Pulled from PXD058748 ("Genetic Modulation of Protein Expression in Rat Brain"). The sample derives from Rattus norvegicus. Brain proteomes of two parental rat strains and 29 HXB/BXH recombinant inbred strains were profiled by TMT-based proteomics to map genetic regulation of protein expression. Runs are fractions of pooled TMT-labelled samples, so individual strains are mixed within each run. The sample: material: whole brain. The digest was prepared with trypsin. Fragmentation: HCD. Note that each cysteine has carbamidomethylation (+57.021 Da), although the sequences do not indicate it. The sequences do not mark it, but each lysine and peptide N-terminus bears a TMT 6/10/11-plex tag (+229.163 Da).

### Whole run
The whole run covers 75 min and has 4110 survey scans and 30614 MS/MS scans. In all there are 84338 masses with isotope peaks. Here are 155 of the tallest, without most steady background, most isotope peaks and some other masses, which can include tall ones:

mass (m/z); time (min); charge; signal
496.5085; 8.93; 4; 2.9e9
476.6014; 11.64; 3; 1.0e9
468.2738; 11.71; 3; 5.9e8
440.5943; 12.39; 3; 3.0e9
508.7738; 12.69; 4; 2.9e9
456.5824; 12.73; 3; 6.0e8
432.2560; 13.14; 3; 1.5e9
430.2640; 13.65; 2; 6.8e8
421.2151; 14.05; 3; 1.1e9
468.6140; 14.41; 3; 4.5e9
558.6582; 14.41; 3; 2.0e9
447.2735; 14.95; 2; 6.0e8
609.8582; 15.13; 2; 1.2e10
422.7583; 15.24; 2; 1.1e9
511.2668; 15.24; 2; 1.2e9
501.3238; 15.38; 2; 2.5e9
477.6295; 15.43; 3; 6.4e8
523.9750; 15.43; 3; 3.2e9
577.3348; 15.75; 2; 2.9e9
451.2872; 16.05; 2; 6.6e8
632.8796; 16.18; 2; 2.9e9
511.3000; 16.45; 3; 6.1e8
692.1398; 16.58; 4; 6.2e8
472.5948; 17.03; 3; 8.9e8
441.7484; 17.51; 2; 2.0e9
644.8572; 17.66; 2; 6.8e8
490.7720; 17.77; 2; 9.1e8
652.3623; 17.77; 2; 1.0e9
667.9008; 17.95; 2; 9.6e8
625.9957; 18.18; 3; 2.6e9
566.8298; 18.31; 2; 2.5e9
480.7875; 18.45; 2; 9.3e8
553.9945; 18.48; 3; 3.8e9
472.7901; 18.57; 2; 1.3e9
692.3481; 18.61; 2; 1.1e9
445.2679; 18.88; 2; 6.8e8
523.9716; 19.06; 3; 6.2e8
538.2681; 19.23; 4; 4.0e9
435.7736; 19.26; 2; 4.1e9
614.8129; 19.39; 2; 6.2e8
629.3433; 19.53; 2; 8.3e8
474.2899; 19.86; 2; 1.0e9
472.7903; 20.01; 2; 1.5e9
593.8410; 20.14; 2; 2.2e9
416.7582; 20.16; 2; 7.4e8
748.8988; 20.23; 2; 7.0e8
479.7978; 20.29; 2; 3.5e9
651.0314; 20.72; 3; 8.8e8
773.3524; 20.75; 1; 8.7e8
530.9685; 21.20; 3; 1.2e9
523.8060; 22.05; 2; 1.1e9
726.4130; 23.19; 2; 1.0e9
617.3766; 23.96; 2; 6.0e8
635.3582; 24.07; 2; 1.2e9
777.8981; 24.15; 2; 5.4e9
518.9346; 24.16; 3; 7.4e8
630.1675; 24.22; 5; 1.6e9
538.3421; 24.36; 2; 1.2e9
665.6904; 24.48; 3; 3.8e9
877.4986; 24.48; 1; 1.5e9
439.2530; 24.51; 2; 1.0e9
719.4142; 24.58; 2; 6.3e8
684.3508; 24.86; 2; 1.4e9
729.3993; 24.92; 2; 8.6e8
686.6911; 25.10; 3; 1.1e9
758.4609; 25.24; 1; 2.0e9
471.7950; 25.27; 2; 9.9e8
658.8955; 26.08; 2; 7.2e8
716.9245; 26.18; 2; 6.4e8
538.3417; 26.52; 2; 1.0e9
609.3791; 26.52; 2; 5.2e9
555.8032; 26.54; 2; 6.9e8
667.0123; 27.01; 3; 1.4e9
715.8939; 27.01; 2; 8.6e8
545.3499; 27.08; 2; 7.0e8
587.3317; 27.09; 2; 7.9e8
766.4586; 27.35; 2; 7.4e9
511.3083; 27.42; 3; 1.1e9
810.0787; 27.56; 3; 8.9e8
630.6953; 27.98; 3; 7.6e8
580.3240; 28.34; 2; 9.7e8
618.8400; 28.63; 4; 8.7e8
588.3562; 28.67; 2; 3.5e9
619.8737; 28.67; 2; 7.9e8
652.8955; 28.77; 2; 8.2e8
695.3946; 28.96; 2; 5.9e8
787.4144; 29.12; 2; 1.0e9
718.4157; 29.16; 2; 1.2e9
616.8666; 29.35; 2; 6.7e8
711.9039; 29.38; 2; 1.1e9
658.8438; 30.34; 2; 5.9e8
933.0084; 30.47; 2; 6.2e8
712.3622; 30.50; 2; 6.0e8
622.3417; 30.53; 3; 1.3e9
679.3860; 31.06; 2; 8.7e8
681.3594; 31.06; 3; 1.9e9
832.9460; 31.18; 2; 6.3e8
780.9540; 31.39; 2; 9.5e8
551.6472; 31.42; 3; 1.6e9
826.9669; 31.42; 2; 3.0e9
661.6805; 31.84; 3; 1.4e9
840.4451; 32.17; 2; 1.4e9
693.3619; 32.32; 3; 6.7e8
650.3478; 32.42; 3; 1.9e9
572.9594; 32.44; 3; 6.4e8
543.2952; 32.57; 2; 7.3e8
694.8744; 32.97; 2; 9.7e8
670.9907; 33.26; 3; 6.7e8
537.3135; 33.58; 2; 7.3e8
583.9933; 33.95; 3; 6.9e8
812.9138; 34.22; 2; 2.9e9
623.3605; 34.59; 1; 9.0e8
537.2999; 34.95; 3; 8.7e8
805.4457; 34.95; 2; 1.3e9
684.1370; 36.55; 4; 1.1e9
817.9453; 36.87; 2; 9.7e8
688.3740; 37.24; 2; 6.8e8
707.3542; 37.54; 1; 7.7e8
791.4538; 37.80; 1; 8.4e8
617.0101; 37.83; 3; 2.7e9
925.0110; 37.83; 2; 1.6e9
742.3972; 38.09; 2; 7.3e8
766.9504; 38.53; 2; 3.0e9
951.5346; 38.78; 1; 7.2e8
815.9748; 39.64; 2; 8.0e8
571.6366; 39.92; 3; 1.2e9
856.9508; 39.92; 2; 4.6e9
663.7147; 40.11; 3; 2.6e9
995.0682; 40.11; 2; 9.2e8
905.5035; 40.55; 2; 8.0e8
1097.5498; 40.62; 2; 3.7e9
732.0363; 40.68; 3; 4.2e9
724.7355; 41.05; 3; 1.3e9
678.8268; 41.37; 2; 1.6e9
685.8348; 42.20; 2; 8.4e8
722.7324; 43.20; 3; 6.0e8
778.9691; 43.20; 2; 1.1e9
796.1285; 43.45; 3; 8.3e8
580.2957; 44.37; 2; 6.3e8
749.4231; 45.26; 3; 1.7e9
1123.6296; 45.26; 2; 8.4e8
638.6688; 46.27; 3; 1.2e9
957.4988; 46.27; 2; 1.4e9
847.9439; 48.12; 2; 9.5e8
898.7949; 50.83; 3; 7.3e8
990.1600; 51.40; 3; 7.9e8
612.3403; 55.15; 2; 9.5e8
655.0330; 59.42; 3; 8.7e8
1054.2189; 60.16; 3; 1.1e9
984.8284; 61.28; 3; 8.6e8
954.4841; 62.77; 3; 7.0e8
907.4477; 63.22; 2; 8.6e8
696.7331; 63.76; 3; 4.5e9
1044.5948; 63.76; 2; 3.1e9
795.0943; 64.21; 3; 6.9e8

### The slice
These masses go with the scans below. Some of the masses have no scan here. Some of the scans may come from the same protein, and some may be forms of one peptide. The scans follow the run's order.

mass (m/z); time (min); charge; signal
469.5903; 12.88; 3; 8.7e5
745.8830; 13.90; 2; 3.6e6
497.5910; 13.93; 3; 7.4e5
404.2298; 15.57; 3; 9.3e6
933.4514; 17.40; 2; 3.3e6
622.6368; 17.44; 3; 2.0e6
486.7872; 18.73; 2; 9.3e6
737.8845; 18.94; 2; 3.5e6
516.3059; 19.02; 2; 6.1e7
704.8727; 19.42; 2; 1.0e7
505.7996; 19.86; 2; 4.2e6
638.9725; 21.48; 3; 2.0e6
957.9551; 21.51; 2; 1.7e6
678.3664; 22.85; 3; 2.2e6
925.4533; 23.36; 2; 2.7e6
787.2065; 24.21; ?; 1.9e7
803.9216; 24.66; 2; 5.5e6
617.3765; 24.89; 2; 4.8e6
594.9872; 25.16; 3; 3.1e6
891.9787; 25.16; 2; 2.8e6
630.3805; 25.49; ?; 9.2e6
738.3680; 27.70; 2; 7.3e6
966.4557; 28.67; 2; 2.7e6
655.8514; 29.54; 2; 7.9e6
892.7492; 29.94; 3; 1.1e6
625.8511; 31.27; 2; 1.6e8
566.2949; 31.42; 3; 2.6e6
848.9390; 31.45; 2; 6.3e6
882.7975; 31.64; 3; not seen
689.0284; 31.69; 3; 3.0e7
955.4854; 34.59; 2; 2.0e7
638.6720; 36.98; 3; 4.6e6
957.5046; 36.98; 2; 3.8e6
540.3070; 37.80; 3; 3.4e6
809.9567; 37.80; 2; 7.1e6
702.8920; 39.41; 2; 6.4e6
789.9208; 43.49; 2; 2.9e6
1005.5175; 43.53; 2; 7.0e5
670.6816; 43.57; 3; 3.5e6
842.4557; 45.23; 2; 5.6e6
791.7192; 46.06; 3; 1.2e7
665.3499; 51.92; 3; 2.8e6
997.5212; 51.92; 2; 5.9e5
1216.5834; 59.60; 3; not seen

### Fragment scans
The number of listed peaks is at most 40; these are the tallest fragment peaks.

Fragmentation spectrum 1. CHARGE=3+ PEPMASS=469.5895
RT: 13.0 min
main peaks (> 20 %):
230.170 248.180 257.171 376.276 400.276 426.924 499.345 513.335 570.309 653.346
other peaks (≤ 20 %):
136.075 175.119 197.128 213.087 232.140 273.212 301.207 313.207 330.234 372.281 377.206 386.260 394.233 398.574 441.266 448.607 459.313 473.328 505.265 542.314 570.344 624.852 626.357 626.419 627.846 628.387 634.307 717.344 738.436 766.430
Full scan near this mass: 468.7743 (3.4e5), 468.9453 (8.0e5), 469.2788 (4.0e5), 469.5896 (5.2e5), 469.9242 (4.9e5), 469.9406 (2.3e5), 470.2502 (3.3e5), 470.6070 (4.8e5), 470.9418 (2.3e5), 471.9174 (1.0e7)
Explained peaks: {"intact tag": 230.170, "y1": 376.276, "y2": 513.335, "y2++": 257.171, "b3-CH4SO": 570.309, "b2-CH4SO": 441.266, "b3": 634.307, "b4-CH4SO": 717.344, "y3": 626.419, "b2": 505.265, "b1": 377.206}
Matches:
1. M(ox)QEM(ox)LHK, probability 99%
Protein: Septin-4 (Septin4, A0A096MJN4)

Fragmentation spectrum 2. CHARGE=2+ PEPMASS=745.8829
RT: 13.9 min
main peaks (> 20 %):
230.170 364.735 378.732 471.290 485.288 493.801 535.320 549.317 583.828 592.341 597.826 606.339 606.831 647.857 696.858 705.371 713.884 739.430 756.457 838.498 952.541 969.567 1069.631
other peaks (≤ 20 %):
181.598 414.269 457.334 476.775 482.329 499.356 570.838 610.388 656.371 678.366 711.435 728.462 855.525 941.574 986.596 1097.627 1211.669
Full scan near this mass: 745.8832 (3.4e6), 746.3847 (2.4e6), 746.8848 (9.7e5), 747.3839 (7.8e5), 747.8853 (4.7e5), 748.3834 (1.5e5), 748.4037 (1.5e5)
Explained peaks: {"b8++": 606.339, "b7++": 549.317, "b6++": 485.288, "b4-NH3": 739.430, "b6": 969.567, "b4": 756.457, "b8-NH3++": 597.826, "a7": 1069.631, "parent-CH4SO++": 713.884, "intact tag": 230.170, "b5-NH3": 838.498, "b6-NH3": 952.541, "b8": 1211.669, "b7": 1097.627, "b5": 855.525, "a6": 941.574, "a4": 728.462, "b6-NH3++": 476.775, "b2": 499.356, "b3-NH3": 610.388, "b2-NH3": 482.329}
Matches:
1. LRQEVNQNM(ox)N, probability 99%
Protein: Mitochondrial import receptor subunit TOM34 (Tomm34, Q3KRD5)

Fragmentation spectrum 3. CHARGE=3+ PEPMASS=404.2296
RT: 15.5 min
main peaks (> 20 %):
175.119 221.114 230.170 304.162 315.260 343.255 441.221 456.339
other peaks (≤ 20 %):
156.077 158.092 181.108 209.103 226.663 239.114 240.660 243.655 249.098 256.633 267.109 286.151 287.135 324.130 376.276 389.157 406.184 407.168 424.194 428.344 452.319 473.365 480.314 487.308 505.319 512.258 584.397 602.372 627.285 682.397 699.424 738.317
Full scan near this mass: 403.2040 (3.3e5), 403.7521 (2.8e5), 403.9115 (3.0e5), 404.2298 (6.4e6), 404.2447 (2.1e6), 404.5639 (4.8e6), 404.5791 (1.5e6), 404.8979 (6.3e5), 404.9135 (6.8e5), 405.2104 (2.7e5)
Explained peaks: {"b1": 343.255, "intact tag": 230.170, "a1": 315.260, "b2": 456.339, "y3++": 221.114, "y2": 304.162, "y1": 175.119, "y3": 441.221, "b4": 699.424, "y4": 512.258, "internal AH": 209.103, "internal HE": 267.109, "y5": 627.285, "a2": 428.344, "b3": 584.397, "b4-NH3": 682.397, "y3-NH3": 424.194, "internal HE-CO": 239.114, "internal DAH": 324.130, "y4++": 256.633, "y6-NH3": 738.317, "y1-NH3": 158.092, "y2-NH3": 287.135, "internal AH-CO": 181.108, "internal HE-H2O": 249.098, "y2-H2O": 286.151}
Matches:
1. LLQDAHER, probability 99%
Protein: non-specific serine/threonine protein kinase (Mast3, A0A8I6A5R8)

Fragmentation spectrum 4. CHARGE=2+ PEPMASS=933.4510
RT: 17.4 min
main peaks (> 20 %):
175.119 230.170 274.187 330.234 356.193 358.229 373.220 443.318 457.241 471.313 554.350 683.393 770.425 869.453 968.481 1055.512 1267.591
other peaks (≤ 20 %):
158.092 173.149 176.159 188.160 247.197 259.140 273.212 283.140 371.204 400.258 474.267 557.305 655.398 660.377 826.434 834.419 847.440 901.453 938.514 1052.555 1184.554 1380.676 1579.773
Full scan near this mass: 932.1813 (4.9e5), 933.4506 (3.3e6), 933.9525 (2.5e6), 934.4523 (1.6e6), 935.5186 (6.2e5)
Explained peaks: {"b1": 358.229, "intact tag": 230.170, "y3": 373.220, "a1": 330.234, "b2": 471.313, "b4-CH4SO": 683.393, "y3-NH3": 356.193, "y1": 175.119, "y9-CH4SO": 968.481, "b5-CH4SO": 770.425, "y10-CH4SO": 1055.512, "y4-NH3": 457.241, "a2": 443.318, "b3-CH4SO": 554.350, "y5-CH4SO": 557.305, "y4": 474.267, "y11-CH4SO": 1184.554, "internal PAN": 283.140, "y2-NH3": 259.140, "b5": 834.419, "parent-CH4SO++": 901.453, "b7-CH4SO": 938.514, "b8-CH4SO": 1052.555, "y1-NH3": 158.092}
Matches:
1. QLM(ox)ESPANEM(ox)TPTR, probability 90%
Protein: Cytosol aminopeptidase (Lap3, Q68FS4)

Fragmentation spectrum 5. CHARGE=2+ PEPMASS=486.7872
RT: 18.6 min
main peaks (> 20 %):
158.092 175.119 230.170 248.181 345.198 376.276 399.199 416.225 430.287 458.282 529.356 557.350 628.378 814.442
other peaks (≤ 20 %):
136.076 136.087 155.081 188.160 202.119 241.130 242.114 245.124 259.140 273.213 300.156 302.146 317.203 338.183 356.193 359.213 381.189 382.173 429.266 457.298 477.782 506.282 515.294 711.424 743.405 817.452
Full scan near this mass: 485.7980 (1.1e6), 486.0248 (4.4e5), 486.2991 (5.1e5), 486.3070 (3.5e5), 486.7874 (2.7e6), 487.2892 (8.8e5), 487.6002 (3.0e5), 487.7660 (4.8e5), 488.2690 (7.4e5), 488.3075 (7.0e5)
Explained peaks: {"b2": 458.282, "b3": 557.350, "y6": 628.378, "y4-NH3": 399.199, "b1": 345.198, "intact tag": 230.170, "y1": 175.119, "y4": 416.225, "a2": 430.287, "a3": 529.356, "y1-NH3": 158.092, "internal PGS": 242.114, "internal PG": 155.081, "y5": 515.294, "y3-NH3": 302.146, "parent-H2O++": 477.782, "b5": 711.424, "a1": 317.203, "y2-NH3": 245.124}
Matches:
1. DLVPGSR, probability 98%
Protein: Protein FAM234A (Fam234a, Q5M7W6)

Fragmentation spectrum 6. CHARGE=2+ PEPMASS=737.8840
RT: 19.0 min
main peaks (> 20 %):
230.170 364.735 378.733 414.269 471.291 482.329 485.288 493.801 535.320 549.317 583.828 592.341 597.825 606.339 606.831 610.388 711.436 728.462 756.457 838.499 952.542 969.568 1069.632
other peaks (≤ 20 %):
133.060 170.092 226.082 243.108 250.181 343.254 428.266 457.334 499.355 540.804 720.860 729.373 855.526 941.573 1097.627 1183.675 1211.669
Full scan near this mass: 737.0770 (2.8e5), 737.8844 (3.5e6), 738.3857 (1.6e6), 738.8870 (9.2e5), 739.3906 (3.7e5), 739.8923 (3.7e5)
Relative to scan 2, this peptide measures about 16.00 Da lighter. Recurring here: scan 2's b4, b5, b6, b6++, b7, b7++, b8 and b8++.
Explained peaks: {"b7++": 549.317, "b8++": 606.339, "b6++": 485.288, "b6": 969.568, "intact tag": 230.170, "b4": 756.457, "b3-NH3": 610.388, "b5-NH3": 838.499, "a7": 1069.632, "b6-NH3": 952.542, "b8-NH3++": 597.825, "b2-NH3": 482.329, "a4": 728.462, "b8": 1211.669, "b7": 1097.627, "b2": 499.355, "b5++": 428.266, "y1": 133.060, "b7-NH3++": 540.804, "a6": 941.573, "b1": 343.254, "internal NQ": 243.108, "b5": 855.526, "parent-NH3++": 729.373, "a8": 1183.675}
Matches:
1. LRQEVNQNMN, probability 99%
Protein: Mitochondrial import receptor subunit TOM34 (Tomm34, Q3KRD5)

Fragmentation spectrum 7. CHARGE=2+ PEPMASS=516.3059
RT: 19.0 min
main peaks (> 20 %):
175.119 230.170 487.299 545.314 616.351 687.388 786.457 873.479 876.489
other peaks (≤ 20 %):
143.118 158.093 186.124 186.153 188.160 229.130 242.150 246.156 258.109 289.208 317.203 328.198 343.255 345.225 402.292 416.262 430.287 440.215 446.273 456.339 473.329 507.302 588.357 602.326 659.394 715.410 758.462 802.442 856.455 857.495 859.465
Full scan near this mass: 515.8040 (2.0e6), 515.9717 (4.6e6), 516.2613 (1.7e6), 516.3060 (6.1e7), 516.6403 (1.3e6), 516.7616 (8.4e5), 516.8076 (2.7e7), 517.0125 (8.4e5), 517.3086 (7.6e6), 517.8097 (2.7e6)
Explained peaks: {"b5": 687.388, "y5": 487.299, "b4": 616.351, "b3": 545.314, "y1": 175.119, "intact tag": 230.170, "b6": 786.457, "y1-NH3": 158.093, "y2-NH3": 229.130, "y3": 345.225, "a5": 659.394, "b1": 317.203, "y6": 602.326, "y7": 715.410, "b2": 430.287, "a1": 289.208, "y4": 416.262, "y3-NH3": 328.198, "y2": 246.156, "a6": 758.462, "a2": 402.292, "parent-H2O++": 507.302, "internal DAA": 258.109, "b7": 857.495, "a4": 588.357, "internal AAV": 242.150}
Matches:
1. SLDAAVAR, probability 99%
Protein: Phosphatidylinositol 4-kinase alpha (Pi4ka, O08662)

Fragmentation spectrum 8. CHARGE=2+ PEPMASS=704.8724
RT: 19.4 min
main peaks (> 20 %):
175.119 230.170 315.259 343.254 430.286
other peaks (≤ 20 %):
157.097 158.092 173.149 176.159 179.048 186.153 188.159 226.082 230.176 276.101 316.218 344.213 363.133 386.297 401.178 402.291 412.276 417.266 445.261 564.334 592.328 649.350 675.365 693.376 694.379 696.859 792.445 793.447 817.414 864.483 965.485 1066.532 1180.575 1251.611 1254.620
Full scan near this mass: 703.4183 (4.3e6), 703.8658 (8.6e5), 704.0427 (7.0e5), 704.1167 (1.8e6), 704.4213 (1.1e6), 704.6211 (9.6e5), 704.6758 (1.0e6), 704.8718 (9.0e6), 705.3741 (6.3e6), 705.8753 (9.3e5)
Explained peaks: {"intact tag": 230.170, "y1": 175.119, "b4": 693.376, "b1": 344.213, "b2": 445.261, "b3": 592.328, "y3-NH3": 401.178, "a1": 316.218, "b4-H2O": 675.365, "b5": 792.445, "a2": 417.266, "y1-NH3": 158.092, "y7": 817.414, "a3": 564.334}
Matches:
1. NTFTVAQNER, probability 99%
Protein: Sulfotransferase 1A1 (Sult1a1, P17988)

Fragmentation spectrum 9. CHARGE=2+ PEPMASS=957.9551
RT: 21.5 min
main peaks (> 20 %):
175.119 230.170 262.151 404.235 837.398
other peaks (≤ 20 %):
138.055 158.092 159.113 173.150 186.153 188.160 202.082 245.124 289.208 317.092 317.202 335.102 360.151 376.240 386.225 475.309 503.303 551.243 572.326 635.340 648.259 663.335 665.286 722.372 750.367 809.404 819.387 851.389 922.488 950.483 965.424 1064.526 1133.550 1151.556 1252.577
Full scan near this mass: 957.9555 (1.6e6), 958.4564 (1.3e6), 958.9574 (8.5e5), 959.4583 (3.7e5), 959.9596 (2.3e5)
Explained peaks: {"y2": 262.151, "intact tag": 230.170, "b2": 404.235, "b6": 837.398, "y1": 175.119, "b1": 317.202, "b4": 663.335, "a2": 376.240, "a3": 475.309, "b3": 503.303, "a1": 289.208, "b6-H2O": 819.387, "b8": 1064.526, "b5": 750.367, "y2-NH3": 245.124, "a4": 635.340, "y1-NH3": 158.092, "b7": 950.483, "a6": 809.404, "y6-NH3": 648.259, "b2-H2O": 386.225, "y6": 665.286, "y5": 551.243, "a7": 922.488, "internal CSS": 335.102, "y12": 1252.577, "a5": 722.372, "y3-NH3": 360.151, "internal NS": 202.082, "b9-H2O": 1133.550, "internal CSS-H2O": 317.092, "y8": 851.389, "b9": 1151.556, "y9": 965.424}
Matches:
1. SSVCSSLNSVNSSDSR, probability 99%
Protein: MTSS I-BAR domain containing 1 (Mtss1, A0ABK0LKU5)

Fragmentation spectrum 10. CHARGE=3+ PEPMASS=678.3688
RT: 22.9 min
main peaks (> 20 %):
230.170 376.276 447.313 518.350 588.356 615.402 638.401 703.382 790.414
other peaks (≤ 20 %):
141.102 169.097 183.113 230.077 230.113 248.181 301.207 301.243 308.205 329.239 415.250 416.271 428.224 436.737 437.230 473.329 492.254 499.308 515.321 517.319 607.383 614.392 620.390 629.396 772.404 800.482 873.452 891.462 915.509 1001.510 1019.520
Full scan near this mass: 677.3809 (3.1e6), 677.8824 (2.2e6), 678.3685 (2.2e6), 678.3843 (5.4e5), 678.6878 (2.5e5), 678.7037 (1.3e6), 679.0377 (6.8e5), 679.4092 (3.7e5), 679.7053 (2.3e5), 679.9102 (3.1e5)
Explained peaks: {"y4": 615.402, "b5": 703.382, "intact tag": 230.170, "y2": 447.313, "y3": 518.350, "y1": 376.276, "b4": 588.356, "b6": 790.414, "y4++": 308.205, "b8": 1019.520, "b3": 517.319, "b7": 891.462, "b7-H2O": 873.452, "b6-H2O": 772.404, "b1": 329.239, "internal AP-CO": 141.102, "y7": 800.482, "y8": 915.509, "b2": 416.271, "b3-H2O": 499.308, "a1": 301.243, "internal AP": 169.097, "internal DGG": 230.077, "internal TQ": 230.113, "b8-H2O": 1001.510}
Matches:
1. VSTADSTQVDGGAPAAK, probability 99%
Protein: Band 4.1-like protein 1 (Epb41l1, Q9WTP0)

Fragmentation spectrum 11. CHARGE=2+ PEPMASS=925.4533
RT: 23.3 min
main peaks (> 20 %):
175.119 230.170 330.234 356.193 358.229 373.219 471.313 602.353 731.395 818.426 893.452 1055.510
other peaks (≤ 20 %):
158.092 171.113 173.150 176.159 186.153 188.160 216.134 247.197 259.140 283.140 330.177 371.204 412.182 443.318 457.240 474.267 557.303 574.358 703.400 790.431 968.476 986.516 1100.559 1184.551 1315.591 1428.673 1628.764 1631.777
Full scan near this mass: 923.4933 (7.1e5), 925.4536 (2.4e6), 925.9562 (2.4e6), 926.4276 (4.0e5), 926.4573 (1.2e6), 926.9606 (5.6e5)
Against scan 4, the neutral mass is about 16.00 Da lighter. Recurring here: scan 4's b1, b2, y1, y3 and y4. Shifted by that mass: that scan's b5 to 818.426.
Explained peaks: {"b1": 358.229, "intact tag": 230.170, "y3": 373.219, "b2": 471.313, "a1": 330.234, "b4": 731.395, "b3": 602.353, "b5": 818.426, "parent-CH4SO++": 893.452, "y1": 175.119, "y3-NH3": 356.193, "y10-CH4SO": 1055.510, "y5-CH4SO": 557.303, "y4-NH3": 457.240, "y9-CH4SO": 968.476, "internal PAN": 283.140, "y12-CH4SO": 1315.591, "internal PANE": 412.182, "y13-CH4SO": 1428.673, "y11-CH4SO": 1184.551, "a2": 443.318, "y4": 474.267, "y2-NH3": 259.140, "b7": 986.516, "a4": 703.400, "b8": 1100.559, "a5": 790.431, "a3": 574.358, "y1-NH3": 158.092}
Matches:
1. QLMESPANEM(ox)TPTR, probability 99%
Protein: Cytosol aminopeptidase (Lap3, Q68FS4)

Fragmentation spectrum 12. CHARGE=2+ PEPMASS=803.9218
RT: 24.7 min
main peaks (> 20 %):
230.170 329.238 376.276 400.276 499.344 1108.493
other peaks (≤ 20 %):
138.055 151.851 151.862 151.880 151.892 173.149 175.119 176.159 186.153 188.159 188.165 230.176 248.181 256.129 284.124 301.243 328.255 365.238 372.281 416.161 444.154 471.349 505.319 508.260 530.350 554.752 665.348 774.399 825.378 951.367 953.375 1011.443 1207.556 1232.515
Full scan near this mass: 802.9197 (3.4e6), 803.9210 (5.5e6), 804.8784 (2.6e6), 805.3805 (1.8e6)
Explained peaks: {"intact tag": 230.170, "b2": 400.276, "b1": 329.238, "y7": 1108.493, "y1": 376.276, "b3": 499.344, "a1": 301.243, "a2": 372.281, "a3": 471.349, "y2": 505.319, "internal PGE": 284.124, "internal PGEC": 444.154, "y4": 825.378, "y3": 665.348, "y6": 1011.443, "y8": 1207.556, "y7++": 554.752}
Matches:
1. VAVPGECCEK, probability 99%
Protein: CCN family member 3 (Ccn3, Q9QZQ5)

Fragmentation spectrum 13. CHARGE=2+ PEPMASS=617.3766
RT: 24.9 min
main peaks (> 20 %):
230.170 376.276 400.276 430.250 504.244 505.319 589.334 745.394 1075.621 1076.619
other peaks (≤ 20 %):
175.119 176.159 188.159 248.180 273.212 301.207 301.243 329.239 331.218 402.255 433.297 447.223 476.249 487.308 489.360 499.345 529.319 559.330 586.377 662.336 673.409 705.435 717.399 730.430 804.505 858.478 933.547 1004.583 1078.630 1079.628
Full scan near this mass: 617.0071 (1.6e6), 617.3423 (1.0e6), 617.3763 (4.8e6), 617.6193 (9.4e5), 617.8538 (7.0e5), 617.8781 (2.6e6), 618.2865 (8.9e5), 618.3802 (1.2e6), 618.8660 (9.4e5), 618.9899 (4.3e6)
Explained peaks: {"intact tag": 230.170, "y1": 376.276, "b3": 559.330, "b1": 331.218, "y2": 433.297, "b6": 858.478}
Matches:
1. TVEIEGK, probability 55%
2. AEVSELK, probability 15%
Protein: Ras-related protein Rab-13 (Rab13, P35286), if the peptide is right

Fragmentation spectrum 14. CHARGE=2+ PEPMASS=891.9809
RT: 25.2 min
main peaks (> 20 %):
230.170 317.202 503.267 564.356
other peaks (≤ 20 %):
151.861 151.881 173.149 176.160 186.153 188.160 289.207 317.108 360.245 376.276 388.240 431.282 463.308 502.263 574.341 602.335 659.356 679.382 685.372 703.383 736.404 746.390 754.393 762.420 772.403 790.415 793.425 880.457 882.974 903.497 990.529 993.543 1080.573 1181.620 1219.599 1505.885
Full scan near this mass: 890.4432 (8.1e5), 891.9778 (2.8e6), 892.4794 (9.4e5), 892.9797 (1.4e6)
Explained peaks: {"b3": 503.267, "intact tag": 230.170, "y3": 564.356, "b1": 317.202, "y1": 376.276, "b4": 602.335, "b5": 703.383, "y7": 880.457, "y2": 463.308, "b6": 790.415, "b2": 388.240, "a2": 360.245, "y6": 793.425, "a1": 289.207, "b6-H2O": 772.403, "y9": 1080.573, "a6": 762.420, "y10": 1181.620, "b7": 903.497, "b11": 1219.599, "b5-H2O": 685.372, "y5": 736.404, "y8": 993.543, "b8": 990.529, "a4": 574.341, "y4": 679.382, "internal SGGD": 317.108, "parent-H2O++": 882.974}
Matches:
1. SADVTSLSGGDTSK, probability 99%
Protein: Phosphatidylinositol 4-phosphate 3-kinase C2 domain-containing subunit alpha (Pik3c2a, D3ZTF6)

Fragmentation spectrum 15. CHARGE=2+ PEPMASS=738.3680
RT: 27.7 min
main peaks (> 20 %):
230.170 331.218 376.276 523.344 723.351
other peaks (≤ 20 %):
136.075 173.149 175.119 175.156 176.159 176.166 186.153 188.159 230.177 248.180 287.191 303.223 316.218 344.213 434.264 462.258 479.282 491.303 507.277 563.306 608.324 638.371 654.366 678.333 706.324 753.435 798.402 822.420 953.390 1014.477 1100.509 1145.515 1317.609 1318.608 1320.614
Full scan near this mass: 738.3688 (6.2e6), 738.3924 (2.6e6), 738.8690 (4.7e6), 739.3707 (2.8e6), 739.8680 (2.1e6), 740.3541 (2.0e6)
Explained peaks: {"intact tag": 230.170, "y1": 376.276, "y2": 523.344, "b1": 331.218, "b6": 953.390, "b4": 678.333, "a1": 303.223, "b2": 462.258, "y4": 798.402, "a2": 434.264, "b3": 563.306, "y7": 1145.515, "y3": 638.371, "y6": 1014.477}
Matches:
1. TMTDCDFK, probability 99%
Protein: Sulfotransferase 1A1 (Sult1a1, P17988)
Likely co-fragmented peptide: NYTDVYDK [z=2] - y2 491.303, b2 507.277, b3 608.324, y3 654.366, b4 723.351, y4 753.435, b5 822.420, b7 1100.509

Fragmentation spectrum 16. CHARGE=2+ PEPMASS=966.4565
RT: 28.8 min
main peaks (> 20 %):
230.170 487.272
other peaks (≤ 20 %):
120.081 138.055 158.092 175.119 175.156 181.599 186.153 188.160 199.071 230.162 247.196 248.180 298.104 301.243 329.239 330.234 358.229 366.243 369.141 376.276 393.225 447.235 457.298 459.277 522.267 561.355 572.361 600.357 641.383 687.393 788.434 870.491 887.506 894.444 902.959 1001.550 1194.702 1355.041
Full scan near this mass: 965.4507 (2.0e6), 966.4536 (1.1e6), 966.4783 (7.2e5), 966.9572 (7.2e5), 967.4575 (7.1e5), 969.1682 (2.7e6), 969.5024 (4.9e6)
Explained peaks: {"intact tag": 230.170, "b2": 487.272, "y1": 175.119, "y4": 522.267, "b1": 358.229, "a2": 459.277, "b3": 600.357, "a1": 330.234, "b5": 788.434, "b4": 687.393, "y1-NH3": 158.092, "y3": 393.225, "b6": 887.506, "Imm-F": 120.081, "a3": 572.361, "b7": 1001.550}
Matches:
1. QELSTVNM(ox)M(ox)DEFAR, probability 99%
Protein: Guided entry of tail-anchored proteins factor 1 (Get1, Q6P6S5)

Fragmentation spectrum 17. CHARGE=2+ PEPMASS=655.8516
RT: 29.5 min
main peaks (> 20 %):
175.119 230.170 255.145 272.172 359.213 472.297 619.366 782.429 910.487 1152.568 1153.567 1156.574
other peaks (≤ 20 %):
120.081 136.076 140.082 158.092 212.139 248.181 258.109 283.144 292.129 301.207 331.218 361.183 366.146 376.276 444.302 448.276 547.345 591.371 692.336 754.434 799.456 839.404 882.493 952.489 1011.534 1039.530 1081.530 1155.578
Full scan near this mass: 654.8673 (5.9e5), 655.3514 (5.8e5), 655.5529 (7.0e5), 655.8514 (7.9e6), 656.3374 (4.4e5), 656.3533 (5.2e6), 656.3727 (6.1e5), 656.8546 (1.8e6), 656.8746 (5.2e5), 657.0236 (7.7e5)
Explained peaks: {"y2": 272.172, "b3": 619.366, "b1": 359.213, "b2": 472.297, "intact tag": 230.170, "y2-NH3": 255.145, "y1": 175.119, "b4": 782.429, "b5": 910.487, "y7": 952.489, "a1": 331.218, "Imm-Y": 136.076, "a2": 444.302, "y1-NH3": 158.092, "a4": 754.434, "b6": 1039.530, "a3": 591.371, "y6": 839.404, "a5": 882.493, "Imm-F": 120.081, "internal YQ": 292.129, "y5": 692.336, "a6": 1011.534, "internal QE": 258.109}
Matches:
1. EIFYQEPR, probability 99%
Protein: Proline-rich protein 3 (Prr3, Q6MG07)

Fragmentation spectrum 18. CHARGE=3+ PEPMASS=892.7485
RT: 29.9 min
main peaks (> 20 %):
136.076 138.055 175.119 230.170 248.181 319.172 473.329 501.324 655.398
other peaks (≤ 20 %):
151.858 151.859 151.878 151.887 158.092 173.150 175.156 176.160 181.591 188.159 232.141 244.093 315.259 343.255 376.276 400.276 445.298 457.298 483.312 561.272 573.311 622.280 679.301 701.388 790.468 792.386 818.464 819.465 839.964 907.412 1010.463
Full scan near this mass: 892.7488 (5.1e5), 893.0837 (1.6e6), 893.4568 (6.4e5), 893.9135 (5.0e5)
Explained peaks: {"intact tag": 230.170, "y3": 319.172, "Imm-Y": 136.076, "b3": 501.324, "a3": 473.329, "b5": 655.398, "y1": 175.119, "y7": 679.301, "a1": 315.259, "b2": 400.276, "y8": 792.386, "b1": 343.255, "y1-NH3": 158.092, "a6": 790.468, "internal QD": 244.093, "y6": 622.280, "b3-H2O": 483.312, "y2": 232.141, "b6 isotope": 819.465, "b6": 818.464, "y9": 907.412}
Matches:
1. IGTPGYSSGGGGGGSGYQDLGTSDSGR, probability 90%
Protein: Leucine zipper putative tumor suppressor 3 (Lzts3, Q8K1Q4)

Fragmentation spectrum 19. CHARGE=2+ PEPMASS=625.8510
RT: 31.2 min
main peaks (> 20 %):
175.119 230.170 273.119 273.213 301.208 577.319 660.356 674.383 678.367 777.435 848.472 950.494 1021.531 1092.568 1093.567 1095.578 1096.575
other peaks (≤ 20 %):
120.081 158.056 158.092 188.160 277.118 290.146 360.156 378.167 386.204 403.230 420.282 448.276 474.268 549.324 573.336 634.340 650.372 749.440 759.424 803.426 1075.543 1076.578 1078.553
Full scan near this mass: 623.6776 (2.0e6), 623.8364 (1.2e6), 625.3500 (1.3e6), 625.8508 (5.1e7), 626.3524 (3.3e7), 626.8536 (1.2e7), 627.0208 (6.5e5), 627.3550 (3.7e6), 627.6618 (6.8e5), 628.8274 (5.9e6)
Explained peaks: {"y1": 175.119, "b4": 678.367, "intact tag": 230.170, "b6": 848.472, "b5": 777.435, "b3": 577.319, "b1": 301.208, "y8": 950.494, "y6": 674.383, "y2-NH3": 273.119, "b4-H2O": 660.356, "a1": 273.213, "b2": 448.276, "y1-NH3": 158.092, "b8": 1076.578, "a5": 749.440, "b5-H2O": 759.424, "y7": 803.426, "a3": 549.324, "a4": 650.372, "y4": 474.268, "internal FE": 277.118, "y5": 573.336, "Imm-F": 120.081, "internal FET-H2O": 360.156, "a2": 420.282, "y2": 290.146, "internal FET": 378.167, "y3-NH3": 386.204, "y3": 403.230}
Matches:
1. AFETVAIDR, probability 85%
2. AFETVALDR, probability 10%
Protein: Potassium/sodium hyperpolarization-activated cyclic nucleotide-gated channel 1 (Hcn1, Q9JKB0) (or a close relative)

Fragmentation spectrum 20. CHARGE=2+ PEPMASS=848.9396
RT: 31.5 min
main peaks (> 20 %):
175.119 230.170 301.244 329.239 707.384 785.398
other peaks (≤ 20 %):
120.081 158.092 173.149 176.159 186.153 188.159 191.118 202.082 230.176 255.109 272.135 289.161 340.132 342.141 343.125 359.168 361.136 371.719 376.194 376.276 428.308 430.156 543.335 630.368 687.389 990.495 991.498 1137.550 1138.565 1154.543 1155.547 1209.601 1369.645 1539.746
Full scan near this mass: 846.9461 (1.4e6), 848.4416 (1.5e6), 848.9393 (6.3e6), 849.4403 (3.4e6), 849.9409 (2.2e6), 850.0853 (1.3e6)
Explained peaks: {"intact tag": 230.170, "a1": 301.244, "b1": 329.239, "y1": 175.119, "y6": 707.384, "b3": 543.335, "b8 isotope": 991.498, "b8": 990.495, "Imm-F": 120.081, "y1-NH3": 158.092, "b2": 428.308, "y11": 1154.543, "y2-NH3": 272.135, "y3": 376.194, "y3-NH3": 359.168, "b5": 687.389, "b4": 630.368, "y2": 289.161, "internal SN": 202.082, "internal DSGT": 361.136}
Matches:
1. VVDSGTSDFAISNR, probability 99%
Protein: Alpha-mannosidase (Man2a2, A0A0G2JWG1)

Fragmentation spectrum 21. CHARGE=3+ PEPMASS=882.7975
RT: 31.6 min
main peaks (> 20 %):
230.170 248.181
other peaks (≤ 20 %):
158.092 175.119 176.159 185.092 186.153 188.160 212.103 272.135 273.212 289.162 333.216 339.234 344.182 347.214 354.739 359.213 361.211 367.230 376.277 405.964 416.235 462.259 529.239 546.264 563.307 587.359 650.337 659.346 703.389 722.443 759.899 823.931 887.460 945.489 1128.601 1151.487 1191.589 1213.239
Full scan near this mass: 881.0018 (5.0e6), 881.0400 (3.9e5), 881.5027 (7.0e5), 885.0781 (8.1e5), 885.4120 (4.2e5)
Explained peaks: {"intact tag": 230.170, "y1": 175.119, "b10++": 759.899, "b2": 462.259, "y2": 289.162, "b3": 563.307, "y9": 1128.601, "y1-NH3": 158.092, "a1": 333.216, "y5": 659.346, "b4": 650.337, "b1": 361.211, "y2-NH3": 272.135, "b11++": 823.931, "y4": 546.264, "y7": 887.460, "y4-NH3": 529.239}
Matches:
1. MTTSPPKDSDQLEVIQENR, probability 99%
Protein: E3 ubiquitin-protein ligase UBR4 (Ubr4, Q2TL32)

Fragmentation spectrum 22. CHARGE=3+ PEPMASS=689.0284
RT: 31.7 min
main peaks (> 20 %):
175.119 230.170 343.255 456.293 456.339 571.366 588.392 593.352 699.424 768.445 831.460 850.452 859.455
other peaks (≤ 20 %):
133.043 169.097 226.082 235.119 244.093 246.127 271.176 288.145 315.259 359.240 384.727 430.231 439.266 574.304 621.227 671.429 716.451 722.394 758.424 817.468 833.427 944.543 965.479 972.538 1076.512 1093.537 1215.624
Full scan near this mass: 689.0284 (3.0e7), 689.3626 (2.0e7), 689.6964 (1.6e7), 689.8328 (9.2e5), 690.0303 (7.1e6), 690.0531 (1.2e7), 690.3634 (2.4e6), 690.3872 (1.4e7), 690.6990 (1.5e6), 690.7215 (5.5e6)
Explained peaks: {"b3": 571.366, "y4": 456.293, "b4": 699.424, "b5": 859.455, "y5": 593.352, "b2": 456.339, "b1": 343.255, "a5": 831.460, "intact tag": 230.170, "y1": 175.119, "y7": 850.452, "y8": 965.479, "y4-NH3": 439.266, "y9": 1093.537, "Imm-C(cam)": 133.043, "a4": 671.429, "y7-NH3": 833.427, "internal DQ": 244.093, "y6": 722.394, "y9-NH3": 1076.512, "internal PA": 169.097, "a1": 315.259, "y2-NH3": 271.176, "internal HP": 235.119, "b6": 972.538, "b8": 1215.624, "y3": 359.240, "a6": 944.543}
Matches:
1. LLDQCIQDQEHPAIR, probability 99%
Protein: a variant or close relative of Importin 5 (Ipo5, A0ABK0LAL4)

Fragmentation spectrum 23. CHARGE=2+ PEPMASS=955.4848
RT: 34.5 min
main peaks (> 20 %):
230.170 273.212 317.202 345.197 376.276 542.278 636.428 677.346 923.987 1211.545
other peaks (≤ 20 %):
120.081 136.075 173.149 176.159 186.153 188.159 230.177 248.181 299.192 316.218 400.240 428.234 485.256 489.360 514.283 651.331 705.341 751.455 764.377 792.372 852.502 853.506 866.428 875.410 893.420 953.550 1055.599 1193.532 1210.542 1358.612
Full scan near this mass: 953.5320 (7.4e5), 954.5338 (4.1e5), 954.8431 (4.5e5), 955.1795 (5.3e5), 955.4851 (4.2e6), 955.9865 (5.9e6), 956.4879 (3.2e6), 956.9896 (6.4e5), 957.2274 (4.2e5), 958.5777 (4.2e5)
Explained peaks: {"intact tag": 230.170, "y1": 376.276, "b1": 345.197, "a1": 317.202, "y3": 636.428, "b10-CH4SO isotope": 1211.545, "b4-CH4SO": 542.278, "b5-CH4SO": 705.341, "y2": 489.360, "b10-CH4SO": 1210.542, "b6-CH4SO": 792.372, "b3-CH4SO": 485.256, "b2-CH4SO": 428.234, "Imm-Y": 136.075, "y4": 751.455, "y5 isotope": 853.506, "y6": 953.550, "Imm-F": 120.081, "y5": 852.502, "b7-CH4SO": 893.420}
Matches:
1. DM(ox)GGYSTTTDFIK, probability 99%
Protein: Isocitrate dehydrogenase [NAD] subunit beta, mitochondrial (Idh3B, Q68FX0)

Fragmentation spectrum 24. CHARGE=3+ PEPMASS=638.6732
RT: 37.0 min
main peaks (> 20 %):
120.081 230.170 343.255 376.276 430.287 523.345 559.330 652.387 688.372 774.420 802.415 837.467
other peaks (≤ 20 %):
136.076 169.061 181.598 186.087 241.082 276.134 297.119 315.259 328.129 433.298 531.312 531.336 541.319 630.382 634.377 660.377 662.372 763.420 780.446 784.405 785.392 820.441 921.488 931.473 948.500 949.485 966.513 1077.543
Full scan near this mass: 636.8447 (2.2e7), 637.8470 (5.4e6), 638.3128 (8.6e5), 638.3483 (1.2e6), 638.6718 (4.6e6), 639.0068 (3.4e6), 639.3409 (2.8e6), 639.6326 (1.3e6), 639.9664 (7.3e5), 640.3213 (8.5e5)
Explained peaks: {"b5": 802.415, "Imm-F": 120.081, "y1": 376.276, "y2": 523.345, "b4": 688.372, "intact tag": 230.170, "b3": 559.330, "y3": 652.387, "y5": 837.467, "b1": 343.255, "b2": 430.287, "a5": 774.420, "a4": 660.377, "a6": 921.488, "b6": 949.485, "y3-H2O": 634.377, "a1": 315.259, "internal QG": 186.087, "a3": 531.336, "y4": 780.446, "b5-NH3": 785.392, "y4-NH3": 763.420, "b5-H2O": 784.405, "y6-NH3": 948.500, "y5-NH3": 820.441, "b6-H2O": 931.473, "b3-H2O": 541.319, "b7": 1077.543, "internal FQ": 276.134}
Matches:
1. LSEENFQGQEFK, probability 99%
Protein: Methionine synthase (Mtr, Q9Z2Q4)

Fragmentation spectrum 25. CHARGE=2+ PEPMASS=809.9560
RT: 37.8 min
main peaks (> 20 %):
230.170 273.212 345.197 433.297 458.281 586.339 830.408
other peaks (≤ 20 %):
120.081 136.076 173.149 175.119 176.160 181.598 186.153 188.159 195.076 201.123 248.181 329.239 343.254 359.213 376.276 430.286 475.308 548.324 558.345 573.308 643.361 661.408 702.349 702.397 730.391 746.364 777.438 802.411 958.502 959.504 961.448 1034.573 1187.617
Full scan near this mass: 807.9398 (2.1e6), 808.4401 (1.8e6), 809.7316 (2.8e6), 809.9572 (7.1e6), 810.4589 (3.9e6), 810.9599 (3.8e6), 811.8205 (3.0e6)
Explained peaks: {"intact tag": 230.170, "b1": 345.197, "y2": 433.297, "b2": 458.281, "b3": 586.339, "a2": 430.286, "y1": 376.276, "y4": 661.408, "b4": 643.361, "b7": 958.502, "b5": 730.391, "y3": 548.324, "a3": 558.345, "a5": 702.397, "internal SL": 201.123}
Matches:
1. DLQGSLDLDGK, probability 99%
Protein: Dedicator of cytokinesis 11 (Dock11, A0A0G2JV16)

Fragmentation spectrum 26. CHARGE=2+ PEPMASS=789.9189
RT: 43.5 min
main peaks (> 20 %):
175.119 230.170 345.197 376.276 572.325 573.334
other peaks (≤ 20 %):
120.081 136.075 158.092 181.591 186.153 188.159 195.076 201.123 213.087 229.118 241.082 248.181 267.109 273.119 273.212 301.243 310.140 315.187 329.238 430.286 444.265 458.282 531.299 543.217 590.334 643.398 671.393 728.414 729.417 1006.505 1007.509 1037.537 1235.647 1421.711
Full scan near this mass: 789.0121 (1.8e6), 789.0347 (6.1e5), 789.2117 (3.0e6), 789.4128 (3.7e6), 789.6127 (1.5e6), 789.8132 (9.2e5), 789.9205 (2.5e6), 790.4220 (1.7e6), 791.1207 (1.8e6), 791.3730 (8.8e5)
Explained peaks: {"intact tag": 230.170, "y1": 175.119, "y5": 573.334, "b1": 345.197, "b3": 572.325, "y9": 1007.509, "Imm-Y": 136.075, "y2-NH3": 273.119, "b7": 1006.505, "b5": 728.414, "b2": 458.282, "a2": 430.286, "internal DI-CO": 201.123, "b4": 671.393, "y1-NH3": 158.092, "a4": 643.398, "internal DI": 229.118}
Matches:
1. DLNVGYDIGLDR, probability 99%
Protein: Inward rectifier potassium channel 4 (Kcnj4, P52190)

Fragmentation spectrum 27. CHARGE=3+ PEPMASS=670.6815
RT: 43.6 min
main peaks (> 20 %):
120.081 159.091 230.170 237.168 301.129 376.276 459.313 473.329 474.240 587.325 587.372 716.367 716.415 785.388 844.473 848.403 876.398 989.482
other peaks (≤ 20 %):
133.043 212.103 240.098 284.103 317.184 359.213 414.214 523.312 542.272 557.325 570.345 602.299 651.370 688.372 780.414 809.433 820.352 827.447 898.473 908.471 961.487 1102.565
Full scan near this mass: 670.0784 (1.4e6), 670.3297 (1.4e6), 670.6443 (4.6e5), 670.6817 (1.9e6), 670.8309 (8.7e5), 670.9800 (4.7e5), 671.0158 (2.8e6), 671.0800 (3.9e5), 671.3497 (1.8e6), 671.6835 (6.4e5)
Explained peaks: {"b5": 876.398, "y1": 376.276, "b4": 716.367, "intact tag": 230.170, "b6": 989.482, "b2": 474.240, "b3": 587.325, "a5": 848.403, "y2-CH4SO": 459.313, "y4-CH4SO": 716.415, "y5-CH4SO": 844.473, "y3-CH4SO": 587.372, "a6": 961.487, "y2": 523.312, "b1": 359.213, "y3": 651.370, "Imm-C(cam)": 133.043, "b7": 1102.565, "a4": 688.372, "y4": 780.414, "y5": 908.471}
Matches:
1. EDLECLIQEQM(ox)K, probability 99%
Protein: Gamma-adducin (Add3, Q62847)

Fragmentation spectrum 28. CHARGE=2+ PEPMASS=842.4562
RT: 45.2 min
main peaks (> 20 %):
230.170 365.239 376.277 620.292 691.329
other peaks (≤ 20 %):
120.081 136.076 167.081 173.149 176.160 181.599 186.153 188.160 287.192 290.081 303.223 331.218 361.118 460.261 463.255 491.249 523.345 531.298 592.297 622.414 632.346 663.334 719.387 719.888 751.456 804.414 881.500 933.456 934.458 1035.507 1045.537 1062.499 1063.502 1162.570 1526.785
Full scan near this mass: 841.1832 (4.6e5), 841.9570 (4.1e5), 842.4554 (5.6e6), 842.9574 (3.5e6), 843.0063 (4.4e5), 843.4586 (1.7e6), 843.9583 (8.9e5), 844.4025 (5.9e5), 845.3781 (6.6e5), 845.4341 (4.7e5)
Explained peaks: {"intact tag": 230.170, "y1": 376.277, "b4": 691.329, "b3": 620.292, "y2": 523.345, "b7 isotope": 1063.502, "b1": 331.218, "b6 isotope": 934.458, "a3": 592.297, "b7": 1062.499, "b6": 933.456, "a1": 303.223, "b5": 804.414, "b2": 491.249, "internal CEA": 361.118, "a4": 663.334, "y3": 622.414, "a2": 463.255, "y4": 751.456, "internal CE": 290.081, "Imm-F": 120.081}
Matches:
1. TCEALEEVFK, probability 99%
Protein: Protein phosphatase 1 regulatory subunit 37 (Ppp1r37, B2RYF1)

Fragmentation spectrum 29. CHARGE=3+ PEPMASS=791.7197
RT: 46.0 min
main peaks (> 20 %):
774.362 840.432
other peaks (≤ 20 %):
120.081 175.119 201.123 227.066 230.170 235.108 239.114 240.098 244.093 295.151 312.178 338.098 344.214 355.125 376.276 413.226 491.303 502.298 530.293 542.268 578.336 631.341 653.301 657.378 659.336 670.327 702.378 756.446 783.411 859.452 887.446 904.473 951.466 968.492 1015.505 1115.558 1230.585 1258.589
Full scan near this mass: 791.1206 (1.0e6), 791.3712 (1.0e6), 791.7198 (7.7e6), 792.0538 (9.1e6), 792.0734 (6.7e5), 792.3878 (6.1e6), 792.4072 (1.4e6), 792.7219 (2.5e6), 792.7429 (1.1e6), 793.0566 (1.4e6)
Explained peaks: {"b4": 774.362, "y7": 840.432, "b5": 887.446, "Imm-F": 120.081, "b1": 344.214, "b3": 659.336, "y1": 175.119, "y5": 670.327, "b6": 1015.505, "b2": 530.293, "intact tag": 230.170, "y3": 413.226, "y9": 1115.558, "y8": 968.492, "a2": 502.298, "y10": 1230.585, "y2": 312.178, "y8-NH3": 951.466, "internal TH": 239.114, "y4": 542.268, "b8": 1258.589, "y6": 783.411, "y2-NH3": 295.151, "a3": 631.341, "internal QD": 244.093, "a5": 859.452, "y5-NH3": 653.301}
Matches:
1. NWEDLQQDFQGIQETHR, probability 99%
Protein: Transmembrane protein 120A (Tmem120a, Q5HZE2)

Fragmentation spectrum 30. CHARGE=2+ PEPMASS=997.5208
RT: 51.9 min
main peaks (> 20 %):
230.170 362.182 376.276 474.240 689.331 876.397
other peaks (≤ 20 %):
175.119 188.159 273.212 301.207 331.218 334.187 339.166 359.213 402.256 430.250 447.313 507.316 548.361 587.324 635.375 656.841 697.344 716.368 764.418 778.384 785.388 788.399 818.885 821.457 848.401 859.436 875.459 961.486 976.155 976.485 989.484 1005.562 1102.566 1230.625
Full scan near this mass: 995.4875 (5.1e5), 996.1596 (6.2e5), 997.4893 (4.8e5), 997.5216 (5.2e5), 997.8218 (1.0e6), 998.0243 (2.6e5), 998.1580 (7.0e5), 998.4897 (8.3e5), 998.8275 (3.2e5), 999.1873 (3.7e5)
Against scan 27, the neutral mass is about 16.00 Da lighter. Shared peaks include that scan's b1, b2, b3, b4, b5, b6, b7 and y1. Shifted by that mass: scan 27's y2 to 507.316, y3 to 635.375, y4 to 764.418.
Explained peaks: {"intact tag": 230.170, "b2": 474.240, "y1": 376.276, "b5": 876.397, "b6": 989.484, "b4": 716.368, "b1": 359.213, "y2": 507.316, "b3": 587.324, "y3": 635.375, "a6": 961.486, "b7": 1102.566, "a1": 331.218, "y4": 764.418, "a5": 848.401, "b8": 1230.625, "y6": 1005.562}
Matches:
1. EDLECLIQEQMK, probability 99%
Protein: Gamma-adducin (Add3, Q62847)

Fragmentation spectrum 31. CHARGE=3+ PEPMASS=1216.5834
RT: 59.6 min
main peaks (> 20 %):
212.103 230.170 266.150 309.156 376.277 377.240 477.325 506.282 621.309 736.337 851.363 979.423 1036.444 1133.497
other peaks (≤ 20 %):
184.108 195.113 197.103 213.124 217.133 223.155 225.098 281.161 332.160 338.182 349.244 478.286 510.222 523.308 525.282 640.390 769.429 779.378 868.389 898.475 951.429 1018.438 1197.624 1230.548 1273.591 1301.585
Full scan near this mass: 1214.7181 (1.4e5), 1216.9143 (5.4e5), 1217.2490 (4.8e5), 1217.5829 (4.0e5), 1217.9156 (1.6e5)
Explained peaks: {"intact tag": 230.170, "b7": 1036.444, "b5": 851.363, "internal PPN": 309.156, "b4": 736.337, "b6": 979.423, "y2": 477.325, "b3": 621.309, "y1": 376.277, "b8": 1133.497, "b2": 506.282, "b1": 377.240, "internal PPA": 266.150, "internal PN": 212.103, "a6": 951.429, "y4": 769.429, "y3": 640.390, "internal SH": 225.098, "a2": 478.286, "internal PP": 195.113, "b10": 1301.585, "y8": 1197.624, "a1": 349.244, "b7-H2O": 1018.438, "a10": 1273.591, "internal SH-CO": 197.103, "y5": 898.475, "internal PFS": 332.160, "internal SHL": 338.182, "b9": 1230.548, "internal PN-CO": 184.108}
Matches:
1. FEDDDQGPPAPPNPFSHLMEGELEEYTK, probability 99%
Protein: Gamma-adducin (Add3, Q62847)

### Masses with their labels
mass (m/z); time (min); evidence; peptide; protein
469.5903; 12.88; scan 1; M(ox)QEM(ox)LHK; Septin4
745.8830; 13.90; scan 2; LRQEVNQNM(ox)N; Tomm34
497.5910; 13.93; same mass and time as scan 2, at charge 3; LRQEVNQNM(ox)N; Tomm34
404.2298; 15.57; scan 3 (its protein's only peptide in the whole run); LLQDAHER; Mast3 (rests on one peptide)
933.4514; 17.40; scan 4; QLM(ox)ESPANEM(ox)TPTR; Lap3
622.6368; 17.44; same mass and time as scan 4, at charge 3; QLM(ox)ESPANEM(ox)TPTR; Lap3
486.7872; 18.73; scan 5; DLVPGSR; Fam234a
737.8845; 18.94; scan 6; LRQEVNQNMN; Tomm34
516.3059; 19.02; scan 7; SLDAAVAR; Pi4ka
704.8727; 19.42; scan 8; NTFTVAQNER; Sult1a1
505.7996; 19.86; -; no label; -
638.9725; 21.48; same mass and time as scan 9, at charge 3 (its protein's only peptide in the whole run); SSVCSSLNSVNSSDSR; Mtss1 (rests on one peptide)
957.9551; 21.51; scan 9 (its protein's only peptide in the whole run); SSVCSSLNSVNSSDSR; Mtss1 (rests on one peptide)
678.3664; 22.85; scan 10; VSTADSTQVDGGAPAAK; Epb41l1
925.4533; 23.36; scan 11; QLMESPANEM(ox)TPTR; Lap3
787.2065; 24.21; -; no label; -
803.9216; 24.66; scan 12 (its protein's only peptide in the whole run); VAVPGECCEK; Ccn3 (rests on one peptide)
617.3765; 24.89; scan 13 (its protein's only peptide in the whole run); TVEIEGK (uncertain); Rab13, if the peptide is right (rests on one peptide)
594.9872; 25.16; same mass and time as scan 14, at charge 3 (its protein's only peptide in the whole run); SADVTSLSGGDTSK; Pik3c2a (rests on one peptide)
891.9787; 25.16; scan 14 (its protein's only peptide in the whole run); SADVTSLSGGDTSK; Pik3c2a (rests on one peptide)
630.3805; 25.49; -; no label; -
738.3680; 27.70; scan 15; TMTDCDFK; Sult1a1
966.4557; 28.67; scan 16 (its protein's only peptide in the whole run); QELSTVNM(ox)M(ox)DEFAR; Get1 (rests on one peptide)
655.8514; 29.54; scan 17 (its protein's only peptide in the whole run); EIFYQEPR; Prr3 (rests on one peptide)
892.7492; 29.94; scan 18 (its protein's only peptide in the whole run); IGTPGYSSGGGGGGSGYQDLGTSDSGR; Lzts3 (rests on one peptide)
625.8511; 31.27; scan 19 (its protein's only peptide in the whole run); AFETVAIDR; Hcn1 (or a close relative) (rests on one peptide)
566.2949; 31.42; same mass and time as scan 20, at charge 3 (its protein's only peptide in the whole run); VVDSGTSDFAISNR; Man2a2 (rests on one peptide)
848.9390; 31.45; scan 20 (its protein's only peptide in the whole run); VVDSGTSDFAISNR; Man2a2 (rests on one peptide)
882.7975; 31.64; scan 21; MTTSPPKDSDQLEVIQENR; Ubr4
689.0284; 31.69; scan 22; LLDQCIQDQEHPAIR; a variant or close relative of Ipo5
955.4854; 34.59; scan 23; DM(ox)GGYSTTTDFIK; Idh3B
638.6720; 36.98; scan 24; LSEENFQGQEFK; Mtr
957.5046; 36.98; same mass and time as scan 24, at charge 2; LSEENFQGQEFK; Mtr
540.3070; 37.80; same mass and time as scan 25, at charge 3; DLQGSLDLDGK; Dock11
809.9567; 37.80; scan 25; DLQGSLDLDGK; Dock11
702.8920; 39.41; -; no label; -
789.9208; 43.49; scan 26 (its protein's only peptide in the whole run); DLNVGYDIGLDR; Kcnj4 (rests on one peptide)
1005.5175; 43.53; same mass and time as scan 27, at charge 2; EDLECLIQEQM(ox)K; Add3
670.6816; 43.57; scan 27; EDLECLIQEQM(ox)K; Add3
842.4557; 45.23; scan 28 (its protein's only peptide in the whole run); TCEALEEVFK; Ppp1r37 (rests on one peptide)
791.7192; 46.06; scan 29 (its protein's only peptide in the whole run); NWEDLQQDFQGIQETHR; Tmem120a (rests on one peptide)
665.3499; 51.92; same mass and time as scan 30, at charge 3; EDLECLIQEQMK; Add3
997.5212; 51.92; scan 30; EDLECLIQEQMK; Add3
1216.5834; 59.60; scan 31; FEDDDQGPPAPPNPFSHLMEGELEEYTK; Add3

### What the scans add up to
- Scans 8 and 15: 2 peptides of Sulfotransferase 1A1 (Sult1a1, P17988). These scans cover residues 262-271 and 279-286 of its 291 residues.
- Scans 27, 30 and 31: 2 peptides of Gamma-adducin (Add3, Q62847). These scans cover residues 69-80 and 540-567 of its 705 residues.